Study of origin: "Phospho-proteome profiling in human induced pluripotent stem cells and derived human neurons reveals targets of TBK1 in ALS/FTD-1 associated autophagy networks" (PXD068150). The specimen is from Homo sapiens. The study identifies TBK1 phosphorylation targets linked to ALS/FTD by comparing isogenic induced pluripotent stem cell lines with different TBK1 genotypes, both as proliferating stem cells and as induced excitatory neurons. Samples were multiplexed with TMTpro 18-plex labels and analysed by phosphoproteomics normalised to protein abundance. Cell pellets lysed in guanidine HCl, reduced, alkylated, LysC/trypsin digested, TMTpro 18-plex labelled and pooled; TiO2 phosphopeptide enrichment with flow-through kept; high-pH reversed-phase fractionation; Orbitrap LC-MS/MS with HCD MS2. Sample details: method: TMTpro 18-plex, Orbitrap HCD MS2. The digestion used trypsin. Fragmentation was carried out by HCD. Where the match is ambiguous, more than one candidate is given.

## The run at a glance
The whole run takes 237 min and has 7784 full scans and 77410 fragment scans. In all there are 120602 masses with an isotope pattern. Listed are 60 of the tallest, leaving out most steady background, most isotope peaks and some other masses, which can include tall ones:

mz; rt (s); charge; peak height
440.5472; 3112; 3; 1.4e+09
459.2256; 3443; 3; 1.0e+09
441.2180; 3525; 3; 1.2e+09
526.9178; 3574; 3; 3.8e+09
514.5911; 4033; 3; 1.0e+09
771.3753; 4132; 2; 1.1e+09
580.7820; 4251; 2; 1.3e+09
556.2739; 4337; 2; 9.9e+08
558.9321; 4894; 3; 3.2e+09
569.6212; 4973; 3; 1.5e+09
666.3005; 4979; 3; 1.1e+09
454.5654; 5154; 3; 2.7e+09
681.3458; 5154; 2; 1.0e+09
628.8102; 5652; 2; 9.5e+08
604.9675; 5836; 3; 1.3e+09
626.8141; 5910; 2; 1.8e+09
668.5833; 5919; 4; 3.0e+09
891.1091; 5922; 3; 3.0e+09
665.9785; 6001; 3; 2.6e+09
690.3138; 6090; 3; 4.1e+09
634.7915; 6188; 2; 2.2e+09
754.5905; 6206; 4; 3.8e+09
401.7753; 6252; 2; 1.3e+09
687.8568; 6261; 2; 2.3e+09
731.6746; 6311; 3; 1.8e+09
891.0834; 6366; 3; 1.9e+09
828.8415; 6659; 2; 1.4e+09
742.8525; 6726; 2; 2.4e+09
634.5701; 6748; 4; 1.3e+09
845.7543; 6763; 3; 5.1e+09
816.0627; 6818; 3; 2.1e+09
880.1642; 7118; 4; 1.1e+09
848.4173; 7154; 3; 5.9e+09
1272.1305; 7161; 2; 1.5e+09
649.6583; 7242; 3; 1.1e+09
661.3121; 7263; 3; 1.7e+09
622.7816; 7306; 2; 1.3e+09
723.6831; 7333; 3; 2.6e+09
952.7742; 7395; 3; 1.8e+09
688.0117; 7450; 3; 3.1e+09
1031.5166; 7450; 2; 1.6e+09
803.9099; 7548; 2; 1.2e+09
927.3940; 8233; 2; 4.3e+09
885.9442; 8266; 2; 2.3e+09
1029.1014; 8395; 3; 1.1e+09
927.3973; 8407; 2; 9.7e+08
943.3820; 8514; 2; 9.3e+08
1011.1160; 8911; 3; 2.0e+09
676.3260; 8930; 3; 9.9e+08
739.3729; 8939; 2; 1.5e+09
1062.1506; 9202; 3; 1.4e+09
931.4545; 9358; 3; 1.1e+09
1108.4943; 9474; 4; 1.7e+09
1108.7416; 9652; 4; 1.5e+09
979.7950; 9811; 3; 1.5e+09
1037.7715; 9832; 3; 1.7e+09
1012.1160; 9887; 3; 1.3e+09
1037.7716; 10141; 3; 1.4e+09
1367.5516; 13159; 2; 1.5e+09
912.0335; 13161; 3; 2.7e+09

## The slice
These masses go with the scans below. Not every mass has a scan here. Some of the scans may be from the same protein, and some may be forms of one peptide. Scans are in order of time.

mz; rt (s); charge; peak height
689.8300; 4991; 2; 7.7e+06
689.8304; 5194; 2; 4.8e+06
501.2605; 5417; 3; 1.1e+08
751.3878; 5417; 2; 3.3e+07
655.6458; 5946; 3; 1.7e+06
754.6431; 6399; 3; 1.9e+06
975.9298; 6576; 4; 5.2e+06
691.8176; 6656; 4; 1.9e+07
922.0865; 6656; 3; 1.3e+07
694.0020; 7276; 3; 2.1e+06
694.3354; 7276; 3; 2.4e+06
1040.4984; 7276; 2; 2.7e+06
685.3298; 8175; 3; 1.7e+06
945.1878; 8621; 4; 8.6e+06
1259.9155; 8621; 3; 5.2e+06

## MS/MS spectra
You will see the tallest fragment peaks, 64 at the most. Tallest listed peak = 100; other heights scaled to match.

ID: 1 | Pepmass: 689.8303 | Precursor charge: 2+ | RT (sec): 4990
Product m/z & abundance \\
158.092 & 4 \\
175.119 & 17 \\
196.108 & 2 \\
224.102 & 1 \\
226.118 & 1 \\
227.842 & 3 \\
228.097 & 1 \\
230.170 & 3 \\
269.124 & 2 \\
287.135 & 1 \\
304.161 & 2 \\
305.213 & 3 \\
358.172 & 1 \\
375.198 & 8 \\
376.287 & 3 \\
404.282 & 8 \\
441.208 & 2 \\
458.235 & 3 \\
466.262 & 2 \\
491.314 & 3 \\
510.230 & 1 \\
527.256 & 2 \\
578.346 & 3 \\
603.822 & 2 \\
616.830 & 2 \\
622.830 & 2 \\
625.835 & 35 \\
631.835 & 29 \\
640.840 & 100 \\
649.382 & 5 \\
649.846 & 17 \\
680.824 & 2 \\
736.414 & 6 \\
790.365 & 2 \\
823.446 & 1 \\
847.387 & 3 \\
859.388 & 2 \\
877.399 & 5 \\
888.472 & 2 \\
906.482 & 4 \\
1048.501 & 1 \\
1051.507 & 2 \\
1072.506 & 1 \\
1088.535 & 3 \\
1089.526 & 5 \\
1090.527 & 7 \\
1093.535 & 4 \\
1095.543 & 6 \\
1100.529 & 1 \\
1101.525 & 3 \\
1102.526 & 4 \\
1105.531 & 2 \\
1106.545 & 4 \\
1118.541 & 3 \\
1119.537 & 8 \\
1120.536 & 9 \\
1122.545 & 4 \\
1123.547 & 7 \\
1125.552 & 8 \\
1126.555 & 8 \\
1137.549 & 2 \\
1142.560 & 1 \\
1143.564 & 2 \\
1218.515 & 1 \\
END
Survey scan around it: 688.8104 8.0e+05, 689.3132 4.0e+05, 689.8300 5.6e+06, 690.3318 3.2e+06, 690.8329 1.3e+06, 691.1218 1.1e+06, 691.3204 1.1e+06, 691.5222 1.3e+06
Identified fragments: {"y1 +R": 175.12, "y2 +E": 304.16, "y3 +A": 375.20, "b1 +(tmtpro)-V": 404.28, "b2 +S": 491.31, "b3 +S": 578.35, "b4 +A": 649.38, "b5 +S": 736.41, "b6 +S": 823.45, "y1-17": 158.09, "y2-17": 287.14, "y3-17": 358.17, "y4-98": 458.24, "y8-98": 790.37, "y9-98": 877.40, "b7-98": 906.48, "a1": 376.29, "p-98^2+": 640.84, "p-18^2+": 680.82, "intact tag": 305.21}
Ranked matches:
1) (tmtpro)-VSSASST(ph)AER (probable)
Source protein: Afadin (AFDN, P55196)

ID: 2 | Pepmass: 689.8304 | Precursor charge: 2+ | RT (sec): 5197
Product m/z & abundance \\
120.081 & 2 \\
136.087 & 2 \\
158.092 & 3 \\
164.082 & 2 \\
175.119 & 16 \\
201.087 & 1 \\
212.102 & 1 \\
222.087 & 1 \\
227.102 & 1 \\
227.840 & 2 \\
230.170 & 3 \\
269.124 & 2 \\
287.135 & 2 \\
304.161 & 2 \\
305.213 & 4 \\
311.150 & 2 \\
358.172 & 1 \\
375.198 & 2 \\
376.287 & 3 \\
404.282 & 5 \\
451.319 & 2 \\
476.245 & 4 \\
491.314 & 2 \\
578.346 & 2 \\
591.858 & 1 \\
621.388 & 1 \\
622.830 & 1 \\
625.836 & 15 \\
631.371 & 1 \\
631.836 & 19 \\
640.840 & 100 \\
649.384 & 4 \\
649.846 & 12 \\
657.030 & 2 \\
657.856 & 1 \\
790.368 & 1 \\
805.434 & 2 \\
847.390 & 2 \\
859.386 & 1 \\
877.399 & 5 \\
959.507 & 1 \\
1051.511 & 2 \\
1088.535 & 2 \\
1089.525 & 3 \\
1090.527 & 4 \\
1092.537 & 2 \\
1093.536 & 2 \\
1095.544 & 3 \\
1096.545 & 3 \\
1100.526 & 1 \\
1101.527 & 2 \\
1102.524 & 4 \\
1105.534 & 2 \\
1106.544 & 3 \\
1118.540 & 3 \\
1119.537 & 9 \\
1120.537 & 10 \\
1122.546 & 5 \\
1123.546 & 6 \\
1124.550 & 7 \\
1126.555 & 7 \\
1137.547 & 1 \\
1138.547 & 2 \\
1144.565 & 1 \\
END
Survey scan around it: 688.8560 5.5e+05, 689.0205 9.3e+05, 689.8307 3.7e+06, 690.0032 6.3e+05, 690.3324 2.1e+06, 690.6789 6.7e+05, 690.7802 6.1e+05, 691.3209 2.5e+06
The same precursor as scan 1, but 3 min later. A modification may sit on another residue here, which would move the fragments between the two sites. Shared peaks include that scan's b1, b2, b3, b4, y1, y2 and y3.
Identified fragments: {"y1 +R": 175.12, "y2 +E": 304.16, "y3 +A": 375.20, "y4 +T": 476.25, "b1 +(tmtpro)-V": 404.28, "b2 +S": 491.31, "b3 +S": 578.35, "b4 +A": 649.38, "y1-17": 158.09, "y2-17": 287.14, "y3-17": 358.17, "y8-98": 790.37, "y9-98": 877.40, "b4-18": 631.37, "b6-98": 805.43, "a1": 376.29, "a4": 621.39, "p-98^2+": 640.84, "int. AE": 201.09, "intact tag": 305.21}
Ranked matches:
1) (tmtpro)-VSSASS(ph)TAER (possible)
2) (tmtpro)-VSSAS(ph)STAER (possible)
The site of the modification is ambiguous.
Source protein: Afadin (AFDN, P55196)

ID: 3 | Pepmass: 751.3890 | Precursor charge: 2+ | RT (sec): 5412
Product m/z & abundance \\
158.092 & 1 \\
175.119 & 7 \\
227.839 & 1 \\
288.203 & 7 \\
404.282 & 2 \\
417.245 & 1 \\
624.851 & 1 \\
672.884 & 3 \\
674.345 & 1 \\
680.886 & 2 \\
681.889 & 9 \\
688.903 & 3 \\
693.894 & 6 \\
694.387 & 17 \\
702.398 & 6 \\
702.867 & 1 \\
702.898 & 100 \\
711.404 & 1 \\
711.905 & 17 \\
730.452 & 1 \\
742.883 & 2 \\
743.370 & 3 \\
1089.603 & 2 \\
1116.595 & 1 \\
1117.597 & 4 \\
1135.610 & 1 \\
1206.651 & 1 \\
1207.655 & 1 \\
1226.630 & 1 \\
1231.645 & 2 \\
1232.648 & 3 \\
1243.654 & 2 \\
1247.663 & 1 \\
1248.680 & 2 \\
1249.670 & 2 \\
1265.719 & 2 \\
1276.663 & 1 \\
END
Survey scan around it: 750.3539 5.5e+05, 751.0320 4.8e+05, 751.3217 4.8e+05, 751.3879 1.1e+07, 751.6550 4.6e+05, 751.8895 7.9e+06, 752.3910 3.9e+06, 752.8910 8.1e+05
Identified fragments: {"y1 +R": 175.12, "y2 +L": 288.20, "y3 +E": 417.25, "y5 +QE": 674.35, "b1 +(tmtpro)-V": 404.28, "y1-17": 158.09, "y6-98": 743.37, "b4-98": 730.45, "b7-98": 1116.60, "p-98^2+": 702.40}
Ranked matches:
1) (tmtpro)-VTRS(ph)QEELR (likely)
2) (tmtpro)-VT(ph)RSQEELR (unlikely)
The site of the modification is ambiguous.
Source protein: Afadin (AFDN, P55196)

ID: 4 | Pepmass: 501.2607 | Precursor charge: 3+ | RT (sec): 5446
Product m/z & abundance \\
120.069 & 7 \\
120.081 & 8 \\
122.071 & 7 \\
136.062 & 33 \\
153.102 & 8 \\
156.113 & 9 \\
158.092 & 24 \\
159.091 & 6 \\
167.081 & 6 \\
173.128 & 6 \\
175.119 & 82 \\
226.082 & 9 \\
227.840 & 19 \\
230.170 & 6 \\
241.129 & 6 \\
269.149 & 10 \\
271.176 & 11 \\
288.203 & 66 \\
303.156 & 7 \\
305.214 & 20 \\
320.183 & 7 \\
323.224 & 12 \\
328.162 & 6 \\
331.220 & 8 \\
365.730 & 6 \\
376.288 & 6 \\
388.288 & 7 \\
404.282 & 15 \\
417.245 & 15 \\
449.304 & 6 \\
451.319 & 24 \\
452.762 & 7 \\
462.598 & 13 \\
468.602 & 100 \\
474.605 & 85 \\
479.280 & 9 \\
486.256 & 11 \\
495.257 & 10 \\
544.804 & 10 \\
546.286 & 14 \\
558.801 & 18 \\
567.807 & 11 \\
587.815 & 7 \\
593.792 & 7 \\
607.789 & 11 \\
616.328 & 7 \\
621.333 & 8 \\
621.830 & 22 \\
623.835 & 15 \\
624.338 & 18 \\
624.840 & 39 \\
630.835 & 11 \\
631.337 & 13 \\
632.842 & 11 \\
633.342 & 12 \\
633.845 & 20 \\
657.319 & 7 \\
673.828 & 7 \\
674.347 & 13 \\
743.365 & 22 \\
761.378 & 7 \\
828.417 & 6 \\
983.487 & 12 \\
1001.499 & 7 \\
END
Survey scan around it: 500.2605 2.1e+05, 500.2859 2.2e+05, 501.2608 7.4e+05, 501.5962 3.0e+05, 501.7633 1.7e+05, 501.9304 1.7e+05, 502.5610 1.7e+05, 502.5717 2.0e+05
Identified fragments: {"y1 +R": 175.12, "y2 +L": 288.20, "y3 +E": 417.25, "y4 +E": 546.29, "y5 +Q": 674.35, "b1 +(tmtpro)-V": 404.28, "b3^2+ +TR": 331.22, "b7^2+": 607.79, "y1-17": 158.09, "y2-17": 271.18, "y5-17": 657.32, "y6-98": 743.37, "b4-98^2+": 365.73, "b7-98^2+": 558.80, "a1": 376.29, "p-98^3+": 468.60, "p-18^3+": 495.26, "intact tag": 305.21}
Ranked matches:
1) (tmtpro)-VTRS(ph)QEELR (probable)
2) (tmtpro)-VT(ph)RSQEELR (unlikely)
The site of the modification is ambiguous.
Source protein: Afadin (AFDN, P55196)

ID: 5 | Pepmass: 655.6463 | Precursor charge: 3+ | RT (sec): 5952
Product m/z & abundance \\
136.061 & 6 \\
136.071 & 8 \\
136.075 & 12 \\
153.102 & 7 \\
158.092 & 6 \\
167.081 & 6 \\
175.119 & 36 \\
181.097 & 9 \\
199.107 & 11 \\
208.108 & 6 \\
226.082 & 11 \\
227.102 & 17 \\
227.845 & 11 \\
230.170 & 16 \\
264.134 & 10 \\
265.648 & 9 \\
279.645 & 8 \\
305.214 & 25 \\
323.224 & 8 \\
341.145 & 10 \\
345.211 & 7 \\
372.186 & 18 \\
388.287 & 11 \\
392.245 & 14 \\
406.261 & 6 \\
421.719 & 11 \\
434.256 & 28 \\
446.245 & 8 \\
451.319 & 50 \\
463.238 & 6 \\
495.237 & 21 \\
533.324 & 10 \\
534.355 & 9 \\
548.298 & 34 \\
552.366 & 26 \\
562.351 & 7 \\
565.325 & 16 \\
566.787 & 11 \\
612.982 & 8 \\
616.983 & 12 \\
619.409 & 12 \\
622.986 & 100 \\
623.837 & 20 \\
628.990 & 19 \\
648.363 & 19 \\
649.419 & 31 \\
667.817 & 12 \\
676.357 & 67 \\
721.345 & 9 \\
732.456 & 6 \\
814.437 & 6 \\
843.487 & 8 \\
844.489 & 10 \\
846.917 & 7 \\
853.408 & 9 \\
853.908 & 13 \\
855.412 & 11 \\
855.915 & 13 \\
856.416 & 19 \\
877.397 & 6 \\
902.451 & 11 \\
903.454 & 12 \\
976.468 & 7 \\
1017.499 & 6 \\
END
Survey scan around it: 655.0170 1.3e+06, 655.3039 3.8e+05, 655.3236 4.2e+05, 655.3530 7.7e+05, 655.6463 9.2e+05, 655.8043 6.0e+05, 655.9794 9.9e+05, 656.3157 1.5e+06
Identified fragments: {"y1 +R": 175.12, "y7": 721.35, "b2 +(tmtpro)-LD": 533.32, "b5^2+ +SDR": 446.25, "y1-17": 158.09, "y9-98": 877.40, "y10-98": 976.47, "y11-98^2+": 566.79, "y13-98^2+": 667.82, "b14-98^2+": 846.92, "p-98^3+": 622.99, "intact tag": 305.21}
Ranked matches:
1) (tmtpro)-LDSDRVSS(ph)ASSTAER (possible)
2) (tmtpro)-LDSDRVS(ph)SASSTAER (unlikely)
The site of the modification is ambiguous.
Source protein: Afadin (AFDN, P55196), if the peptide is right

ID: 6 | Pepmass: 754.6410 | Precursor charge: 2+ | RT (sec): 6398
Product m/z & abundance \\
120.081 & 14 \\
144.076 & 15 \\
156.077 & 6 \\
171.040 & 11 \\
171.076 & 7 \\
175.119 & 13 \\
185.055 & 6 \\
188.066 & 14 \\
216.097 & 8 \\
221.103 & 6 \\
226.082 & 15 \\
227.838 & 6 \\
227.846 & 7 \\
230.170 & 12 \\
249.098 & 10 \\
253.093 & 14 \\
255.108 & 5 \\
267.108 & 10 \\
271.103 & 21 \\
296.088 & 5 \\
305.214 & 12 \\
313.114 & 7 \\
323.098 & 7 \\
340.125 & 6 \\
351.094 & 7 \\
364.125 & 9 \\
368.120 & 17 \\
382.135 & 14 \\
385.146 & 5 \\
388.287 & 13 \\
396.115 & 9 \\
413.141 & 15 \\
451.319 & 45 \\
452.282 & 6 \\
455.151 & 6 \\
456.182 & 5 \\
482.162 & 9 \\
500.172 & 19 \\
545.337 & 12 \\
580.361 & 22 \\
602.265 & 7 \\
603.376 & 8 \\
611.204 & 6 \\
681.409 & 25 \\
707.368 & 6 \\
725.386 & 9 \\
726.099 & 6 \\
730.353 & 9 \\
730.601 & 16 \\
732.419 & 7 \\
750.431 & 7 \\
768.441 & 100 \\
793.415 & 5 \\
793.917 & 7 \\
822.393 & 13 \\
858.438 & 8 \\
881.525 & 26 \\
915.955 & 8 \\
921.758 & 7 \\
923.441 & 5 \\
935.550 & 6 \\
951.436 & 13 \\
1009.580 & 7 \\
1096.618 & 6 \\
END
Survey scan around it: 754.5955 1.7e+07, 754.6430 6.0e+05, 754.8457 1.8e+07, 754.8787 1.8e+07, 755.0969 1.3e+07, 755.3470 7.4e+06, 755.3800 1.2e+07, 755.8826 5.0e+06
Identified fragments: no assignments
Ranked matches: no peptide assigned

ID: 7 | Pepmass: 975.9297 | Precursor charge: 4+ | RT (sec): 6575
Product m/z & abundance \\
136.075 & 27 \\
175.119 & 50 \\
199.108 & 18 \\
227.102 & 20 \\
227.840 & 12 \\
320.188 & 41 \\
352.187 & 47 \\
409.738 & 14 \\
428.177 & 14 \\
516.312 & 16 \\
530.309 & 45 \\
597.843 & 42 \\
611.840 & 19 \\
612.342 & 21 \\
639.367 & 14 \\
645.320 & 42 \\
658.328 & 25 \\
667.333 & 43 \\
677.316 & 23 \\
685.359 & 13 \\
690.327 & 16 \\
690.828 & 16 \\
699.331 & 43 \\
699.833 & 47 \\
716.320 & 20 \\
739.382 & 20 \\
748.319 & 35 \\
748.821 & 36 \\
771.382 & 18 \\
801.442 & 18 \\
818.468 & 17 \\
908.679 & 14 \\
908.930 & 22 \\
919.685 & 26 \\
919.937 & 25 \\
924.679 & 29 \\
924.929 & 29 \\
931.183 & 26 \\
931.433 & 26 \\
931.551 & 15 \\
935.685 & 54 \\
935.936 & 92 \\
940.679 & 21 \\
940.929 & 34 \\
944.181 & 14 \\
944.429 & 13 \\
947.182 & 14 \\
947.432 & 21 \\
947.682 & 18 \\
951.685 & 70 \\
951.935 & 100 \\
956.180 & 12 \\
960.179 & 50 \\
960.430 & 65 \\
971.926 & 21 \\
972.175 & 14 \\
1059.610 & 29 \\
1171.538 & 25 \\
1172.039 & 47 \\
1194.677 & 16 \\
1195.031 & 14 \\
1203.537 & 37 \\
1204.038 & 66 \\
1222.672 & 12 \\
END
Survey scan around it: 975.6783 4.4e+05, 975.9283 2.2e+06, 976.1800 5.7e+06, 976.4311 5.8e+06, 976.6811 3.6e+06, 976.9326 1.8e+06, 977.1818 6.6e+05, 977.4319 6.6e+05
Identified fragments: {"y1 +R": 175.12, "y6^2+": 352.19, "y13^2+": 748.32, "b4": 818.47, "b4^2+": 409.74, "b5 +L": 931.55, "b6 +Q": 1059.61, "b6^2+": 530.31, "b7 +Y": 1222.67, "b7^2+": 611.84, "b8^2+ +M(ox)": 685.36, "b10^2+ +GD": 771.38, "b19^2+": 1203.54, "y6-64": 639.37, "y6-64^2+": 320.19, "y13-98^2+": 699.33, "y13-64^2+": 716.32, "b4-17": 801.44, "b19-17^2+": 1195.03, "a7": 1194.68, "int. PESN": 428.18, "imm Y": 136.08, "b7^2+ 13C": 612.34, "y13-98^2+ 13C": 699.83, "y13^2+ 13C": 748.82, "b19^2+ 13C": 1204.04}
Ranked matches:
1) (tmtpro)-RVEELQYM(ox)GDESSANSSSDPESNPTS(ph)PM(ox)AGRR (likely)
2) (tmtpro)-RVEELQYM(ox)GDESSANSSSDPES(ph)NPTSPM(ox)AGRR (unlikely)
The site of the modification is ambiguous.
Source protein: La-related protein 6 (LARP6, Q9BRS8)

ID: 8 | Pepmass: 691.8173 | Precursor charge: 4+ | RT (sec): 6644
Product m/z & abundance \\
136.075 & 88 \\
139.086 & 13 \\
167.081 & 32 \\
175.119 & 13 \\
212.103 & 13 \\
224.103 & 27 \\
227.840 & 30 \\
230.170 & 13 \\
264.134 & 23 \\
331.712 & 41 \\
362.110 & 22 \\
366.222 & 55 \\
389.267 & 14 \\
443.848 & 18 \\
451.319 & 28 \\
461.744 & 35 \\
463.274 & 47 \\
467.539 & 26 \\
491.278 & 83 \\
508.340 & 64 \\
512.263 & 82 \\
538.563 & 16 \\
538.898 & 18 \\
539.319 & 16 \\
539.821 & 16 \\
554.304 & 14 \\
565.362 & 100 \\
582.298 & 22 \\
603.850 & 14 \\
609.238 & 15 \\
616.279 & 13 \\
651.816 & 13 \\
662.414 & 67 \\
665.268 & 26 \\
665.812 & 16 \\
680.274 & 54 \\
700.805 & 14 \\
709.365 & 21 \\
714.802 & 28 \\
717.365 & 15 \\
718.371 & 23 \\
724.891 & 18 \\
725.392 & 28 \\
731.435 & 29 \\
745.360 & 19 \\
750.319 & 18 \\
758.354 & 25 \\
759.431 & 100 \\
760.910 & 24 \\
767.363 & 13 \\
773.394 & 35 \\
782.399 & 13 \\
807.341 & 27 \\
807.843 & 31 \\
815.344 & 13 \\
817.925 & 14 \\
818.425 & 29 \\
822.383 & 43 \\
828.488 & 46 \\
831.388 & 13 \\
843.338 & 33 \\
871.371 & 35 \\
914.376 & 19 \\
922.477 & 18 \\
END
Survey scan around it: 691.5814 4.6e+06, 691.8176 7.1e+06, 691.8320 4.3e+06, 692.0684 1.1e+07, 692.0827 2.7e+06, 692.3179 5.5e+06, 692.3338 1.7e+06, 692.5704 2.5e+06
Identified fragments: {"y1 +K(tmtpro)": 451.32, "y2 +G": 508.34, "y3 +G": 565.36, "y4 +P": 662.41, "y4^2+": 331.71, "y7^2+ +PPS(ph)": 512.26, "y11^2+": 718.37, "b2 +(tmtpro)-AD": 491.28, "b8^2+": 665.27, "b8^3+": 443.85, "b9^2+ +V": 714.80, "b10^2+ +A": 750.32, "b11^2+ +N": 807.34, "b11^3+": 538.56, "b12^2+ +Q": 871.37, "y5-98": 731.44, "y5-98^2+": 366.22, "y6-98": 828.49, "y7-98^2+": 463.27, "y11-18^2+": 709.37, "b8-98^2+": 616.28, "b9-98^2+": 665.81, "b11-98^2+": 758.35, "b12-98^2+": 822.38, "int. PN": 212.10, "int. PPS(ph)": 362.11, "b11^3+ 13C": 538.90, "b11^2+ 13C": 807.84}
Ranked matches:
1) (tmtpro)-ADHRS(ph)S(ph)PNVANQPPS(ph)PGGK(tmtpro) (probable)
Source protein: Afadin (AFDN, P55196)

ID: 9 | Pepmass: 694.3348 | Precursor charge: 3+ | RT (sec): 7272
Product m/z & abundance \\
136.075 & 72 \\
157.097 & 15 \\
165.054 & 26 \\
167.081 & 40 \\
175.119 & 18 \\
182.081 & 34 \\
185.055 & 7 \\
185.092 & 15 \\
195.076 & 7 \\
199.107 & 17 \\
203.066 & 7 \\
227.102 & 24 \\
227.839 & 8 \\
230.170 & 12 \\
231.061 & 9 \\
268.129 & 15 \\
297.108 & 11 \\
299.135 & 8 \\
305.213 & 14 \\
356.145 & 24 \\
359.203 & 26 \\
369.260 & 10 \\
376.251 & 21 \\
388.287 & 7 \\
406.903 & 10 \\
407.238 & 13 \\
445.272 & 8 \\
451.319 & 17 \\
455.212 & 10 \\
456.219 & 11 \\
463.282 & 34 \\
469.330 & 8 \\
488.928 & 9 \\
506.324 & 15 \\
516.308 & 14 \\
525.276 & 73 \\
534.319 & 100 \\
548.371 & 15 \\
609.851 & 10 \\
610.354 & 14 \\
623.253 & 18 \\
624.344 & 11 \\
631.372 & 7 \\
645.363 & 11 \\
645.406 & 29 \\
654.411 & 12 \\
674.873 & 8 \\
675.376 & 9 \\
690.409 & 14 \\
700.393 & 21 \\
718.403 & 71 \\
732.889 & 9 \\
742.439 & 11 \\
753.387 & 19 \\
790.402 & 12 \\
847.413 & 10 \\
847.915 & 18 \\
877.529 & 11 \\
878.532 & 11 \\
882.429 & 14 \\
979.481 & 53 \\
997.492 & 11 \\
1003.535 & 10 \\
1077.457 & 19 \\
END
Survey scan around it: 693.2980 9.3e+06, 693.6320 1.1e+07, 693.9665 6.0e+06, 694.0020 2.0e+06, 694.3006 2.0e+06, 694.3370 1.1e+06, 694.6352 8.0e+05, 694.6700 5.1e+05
Identified fragments: {"y1 +R": 175.12, "y3 +PS": 359.20, "y5 +PS(ph)": 623.25, "y9": 1077.46, "b1 +(tmtpro)-A": 376.25, "b2 +S": 463.28, "b3 +A": 534.32, "b4 +P": 631.37, "b5 +S": 718.40, "b8 +PST": 1003.54, "y5-98": 525.28, "y6-98": 624.34, "y7-98": 753.39, "y8-98": 882.43, "y9-98": 979.48, "b2-18": 445.27, "b3-18": 516.31, "b5-18": 700.39, "a3": 506.32, "a5": 690.41, "int. PS-28": 157.10, "int. PS-18": 167.08, "int. PS": 185.09, "int. TP": 199.11, "int. PE": 227.10, "int. PEE": 356.15, "int. PEEV": 455.21, "intact tag": 305.21}
Ranked matches:
1) (tmtpro)-ASAPSPSTPEEVPS(ph)PSR with an M+1 precursor (probable)
Source protein: Zinc finger protein with KRAB and SCAN domains 2 (ZKSCAN2, Q63HK3)

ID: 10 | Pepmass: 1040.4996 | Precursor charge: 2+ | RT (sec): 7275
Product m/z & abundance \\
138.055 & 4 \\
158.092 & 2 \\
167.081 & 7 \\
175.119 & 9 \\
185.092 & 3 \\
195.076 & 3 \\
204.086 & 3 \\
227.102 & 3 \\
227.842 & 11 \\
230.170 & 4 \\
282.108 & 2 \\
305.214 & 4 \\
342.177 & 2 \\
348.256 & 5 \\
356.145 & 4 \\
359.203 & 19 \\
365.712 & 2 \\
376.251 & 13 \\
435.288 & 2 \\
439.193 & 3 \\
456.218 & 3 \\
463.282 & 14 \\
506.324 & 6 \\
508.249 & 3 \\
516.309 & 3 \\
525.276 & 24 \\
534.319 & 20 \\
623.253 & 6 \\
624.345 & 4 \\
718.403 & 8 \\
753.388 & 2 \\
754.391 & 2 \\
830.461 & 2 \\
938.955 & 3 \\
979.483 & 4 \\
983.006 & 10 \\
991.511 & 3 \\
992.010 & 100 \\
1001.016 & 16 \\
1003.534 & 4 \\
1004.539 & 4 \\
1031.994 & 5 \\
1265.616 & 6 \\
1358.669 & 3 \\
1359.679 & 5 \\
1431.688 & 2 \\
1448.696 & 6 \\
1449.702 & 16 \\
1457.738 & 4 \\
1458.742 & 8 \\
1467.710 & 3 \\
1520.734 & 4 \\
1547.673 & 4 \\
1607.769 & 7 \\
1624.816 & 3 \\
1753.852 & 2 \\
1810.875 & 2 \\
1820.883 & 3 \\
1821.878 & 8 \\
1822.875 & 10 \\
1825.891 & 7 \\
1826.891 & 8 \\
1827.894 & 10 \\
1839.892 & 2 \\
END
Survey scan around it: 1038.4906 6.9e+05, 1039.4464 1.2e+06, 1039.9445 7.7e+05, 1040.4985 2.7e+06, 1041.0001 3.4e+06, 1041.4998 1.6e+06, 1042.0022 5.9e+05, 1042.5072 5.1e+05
Identified fragments: {"y1 +R": 175.12, "y3 +PS": 359.20, "y5 +PS(ph)": 623.25, "b1 +(tmtpro)-A": 376.25, "b2 +S": 463.28, "b3 +A": 534.32, "b5 +PS": 718.40, "b8 +PST": 1003.53, "b11 +PEE": 1358.67, "b12 +V": 1457.74, "y1-17": 158.09, "y3-17": 342.18, "y5-98": 525.28, "y6-98": 624.35, "y7-98": 753.39, "y9-98": 979.48, "y14-98": 1448.70, "b3-18": 516.31, "a1": 348.26, "a2": 435.29, "a3": 506.32, "p-98^2+": 991.51, "int. PEE": 356.15, "intact tag": 305.21, "b8 13C": 1004.54, "b11 13C": 1359.68}
Ranked matches:
1) (tmtpro)-ASAPSPSTPEEVPS(ph)PSR (confident)
Source protein: Zinc finger protein with KRAB and SCAN domains 2 (ZKSCAN2, Q63HK3)

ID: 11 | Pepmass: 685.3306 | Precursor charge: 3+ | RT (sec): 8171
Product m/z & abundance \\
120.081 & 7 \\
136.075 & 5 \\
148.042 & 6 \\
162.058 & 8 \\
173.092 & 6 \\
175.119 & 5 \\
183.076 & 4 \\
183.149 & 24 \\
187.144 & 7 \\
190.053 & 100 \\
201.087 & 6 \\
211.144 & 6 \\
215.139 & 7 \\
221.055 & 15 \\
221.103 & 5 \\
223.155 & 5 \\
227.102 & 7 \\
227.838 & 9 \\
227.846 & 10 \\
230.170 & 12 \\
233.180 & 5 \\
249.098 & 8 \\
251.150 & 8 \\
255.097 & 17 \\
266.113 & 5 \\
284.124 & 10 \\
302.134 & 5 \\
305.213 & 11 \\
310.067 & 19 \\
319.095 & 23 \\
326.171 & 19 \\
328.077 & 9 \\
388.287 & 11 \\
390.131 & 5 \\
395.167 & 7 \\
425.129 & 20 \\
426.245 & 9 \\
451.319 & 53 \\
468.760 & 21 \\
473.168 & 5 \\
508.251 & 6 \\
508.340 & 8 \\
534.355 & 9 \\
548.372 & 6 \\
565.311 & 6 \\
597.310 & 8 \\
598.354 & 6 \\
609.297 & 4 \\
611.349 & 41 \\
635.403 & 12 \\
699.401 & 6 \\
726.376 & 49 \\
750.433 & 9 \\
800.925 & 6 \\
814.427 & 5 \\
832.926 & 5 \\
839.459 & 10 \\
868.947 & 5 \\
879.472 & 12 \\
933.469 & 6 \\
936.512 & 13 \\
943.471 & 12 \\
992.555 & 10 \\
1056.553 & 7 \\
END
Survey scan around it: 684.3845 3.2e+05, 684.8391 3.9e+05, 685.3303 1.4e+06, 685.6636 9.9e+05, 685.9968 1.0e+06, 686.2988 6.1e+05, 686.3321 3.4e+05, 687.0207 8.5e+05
Identified fragments: {"y1 +K(tmtpro)": 451.32, "y2 +M(ox)": 598.35, "y3 +T": 699.40, "y4 +D": 814.43, "y5 +E": 943.47, "y6 +L": 1056.55, "y7^2+ +H": 597.31, "y11^2+": 832.93, "b1 +(ac)-M(ox)": 190.05, "b2 +E": 319.10, "b3 +A": 390.13, "y2-64": 534.36, "y3-64": 635.40, "y4-64": 750.43, "y5-64": 879.47, "y6-64": 992.56, "y7-64^2+": 565.31, "y11-64^2+": 800.93, "b2-64": 255.10, "b4-18": 473.17, "a1": 162.06, "int. EAT-18": 284.12, "int. EAT": 302.13, "int. EQH": 395.17, "int. LEQH": 508.25, "intact tag": 305.21}
Ranked matches:
1) (ac)-M(ox)EATLEQHLEDTM(ox)K(tmtpro) (confident)
Source protein: Ragulator complex protein LAMTOR5 (LAMTOR5, O43504)

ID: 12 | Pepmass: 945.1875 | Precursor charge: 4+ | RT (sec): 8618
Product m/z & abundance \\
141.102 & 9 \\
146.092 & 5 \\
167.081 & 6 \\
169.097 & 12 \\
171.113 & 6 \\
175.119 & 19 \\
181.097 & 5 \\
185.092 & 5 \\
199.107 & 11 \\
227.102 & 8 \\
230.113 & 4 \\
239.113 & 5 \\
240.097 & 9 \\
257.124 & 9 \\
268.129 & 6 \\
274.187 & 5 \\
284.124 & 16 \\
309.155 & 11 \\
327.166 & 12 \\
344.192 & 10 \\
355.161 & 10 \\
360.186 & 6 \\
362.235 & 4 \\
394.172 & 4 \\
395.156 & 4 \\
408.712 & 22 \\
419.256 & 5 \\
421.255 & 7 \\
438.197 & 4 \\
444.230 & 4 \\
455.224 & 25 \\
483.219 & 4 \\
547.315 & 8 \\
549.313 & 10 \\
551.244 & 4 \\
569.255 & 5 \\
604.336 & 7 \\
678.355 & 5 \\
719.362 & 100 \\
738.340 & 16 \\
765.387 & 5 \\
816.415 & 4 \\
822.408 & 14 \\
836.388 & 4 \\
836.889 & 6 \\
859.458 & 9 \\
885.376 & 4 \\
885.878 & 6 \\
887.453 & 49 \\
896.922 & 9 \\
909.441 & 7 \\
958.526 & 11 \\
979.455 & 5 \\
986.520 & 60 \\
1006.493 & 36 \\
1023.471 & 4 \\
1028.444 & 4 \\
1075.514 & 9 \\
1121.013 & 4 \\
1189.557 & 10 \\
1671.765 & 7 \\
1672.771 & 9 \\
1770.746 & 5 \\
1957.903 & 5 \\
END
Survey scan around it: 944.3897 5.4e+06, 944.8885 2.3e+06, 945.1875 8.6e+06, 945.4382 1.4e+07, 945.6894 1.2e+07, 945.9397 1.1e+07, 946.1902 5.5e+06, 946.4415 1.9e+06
Identified fragments: {"y1 +R": 175.12, "y2 +V": 274.19, "y3 +F": 421.26, "y4 +Q": 549.31, "y5 +E": 678.36, "y6 +S": 765.39, "y7 +G": 822.41, "y8 +S": 909.44, "y8^2+": 455.22, "y9 +P": 1006.49, "y15^2+": 885.38, "b1 +(tmtpro)-G": 362.24, "b2 +G": 419.26, "b3 +Q": 547.32, "b4 +G": 604.34, "b5 +D": 719.36, "b6 +P": 816.42, "b7 +A": 887.45, "b8 +V": 986.52, "y10-98": 1075.51, "y11-98": 1189.56, "y15-98": 1671.77, "y15-98^2+": 836.39, "a7": 859.46, "a8": 958.53, "int. PA-28": 141.10, "int. PS-18": 167.08, "int. PA": 169.10, "int. AV": 171.11, "int. PT-18": 181.10, "int. PS": 185.09, "int. PT": 199.11, "int. PE": 227.10, "int. TQ": 230.11, "int. QQ": 257.12, "int. DPA": 284.12, "int. PTQ-18": 309.16, "int. PTQ": 327.17, "int. PEQ": 355.16, "int. PEQQ": 483.22, "int. PADPST": 569.26, "y15-98^2+ 13C": 836.89, "y15^2+ 13C": 885.88, "y15-98 13C": 1672.77}
Ranked matches:
1) (tmtpro)-GGQGDPAVPTQQPADPSTPEQQNS(ph)PSGSEQFVR (confident)
Source protein: Isoform 4 of Zinc finger protein 185 (ZNF185, O15231-4) (or a close relative)

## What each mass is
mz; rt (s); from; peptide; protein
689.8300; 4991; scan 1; (tmtpro)-VSSASST(ph)AER; AFDN
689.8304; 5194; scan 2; (tmtpro)-VSSASS(ph)TAER (site uncertain); AFDN
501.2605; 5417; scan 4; (tmtpro)-VTRS(ph)QEELR (site uncertain); AFDN
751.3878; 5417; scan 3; (tmtpro)-VTRS(ph)QEELR (site uncertain); AFDN
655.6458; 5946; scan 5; (tmtpro)-LDSDRVSS(ph)ASSTAER (uncertain); AFDN, if the peptide is right
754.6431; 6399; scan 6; not assigned; -
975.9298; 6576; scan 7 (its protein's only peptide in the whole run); (tmtpro)-RVEELQYM(ox)GDESSANSSSDPESNPTS(ph)PM(ox)AGRR (site uncertain); LARP6 (rests on one peptide)
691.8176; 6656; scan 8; (tmtpro)-ADHRS(ph)S(ph)PNVANQPPS(ph)PGGK(tmtpro); AFDN
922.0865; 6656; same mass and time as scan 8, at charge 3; (tmtpro)-ADHRS(ph)S(ph)PNVANQPPS(ph)PGGK(tmtpro); AFDN
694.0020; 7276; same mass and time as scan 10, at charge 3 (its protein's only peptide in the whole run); (tmtpro)-ASAPSPSTPEEVPS(ph)PSR; ZKSCAN2 (rests on one peptide)
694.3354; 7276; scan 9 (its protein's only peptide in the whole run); (tmtpro)-ASAPSPSTPEEVPS(ph)PSR with an M+1 precursor; ZKSCAN2 (rests on one peptide)
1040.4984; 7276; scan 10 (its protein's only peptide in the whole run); (tmtpro)-ASAPSPSTPEEVPS(ph)PSR; ZKSCAN2 (rests on one peptide)
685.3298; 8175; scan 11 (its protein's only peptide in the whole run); (ac)-M(ox)EATLEQHLEDTM(ox)K(tmtpro); LAMTOR5 (rests on one peptide)
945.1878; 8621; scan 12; (tmtpro)-GGQGDPAVPTQQPADPSTPEQQNS(ph)PSGSEQFVR; ZNF185 (or a close relative)
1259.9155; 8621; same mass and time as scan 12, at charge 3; (tmtpro)-GGQGDPAVPTQQPADPSTPEQQNS(ph)PSGSEQFVR; ZNF185 (or a close relative)

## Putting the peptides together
- Scans 1, 2, 3, 4 and 8: 3 peptides of Afadin (AFDN, P55196). These scans cover residues 560-569, 1168-1186 and 1272-1280 of its 1824 residues. Scan 5 may belong here too.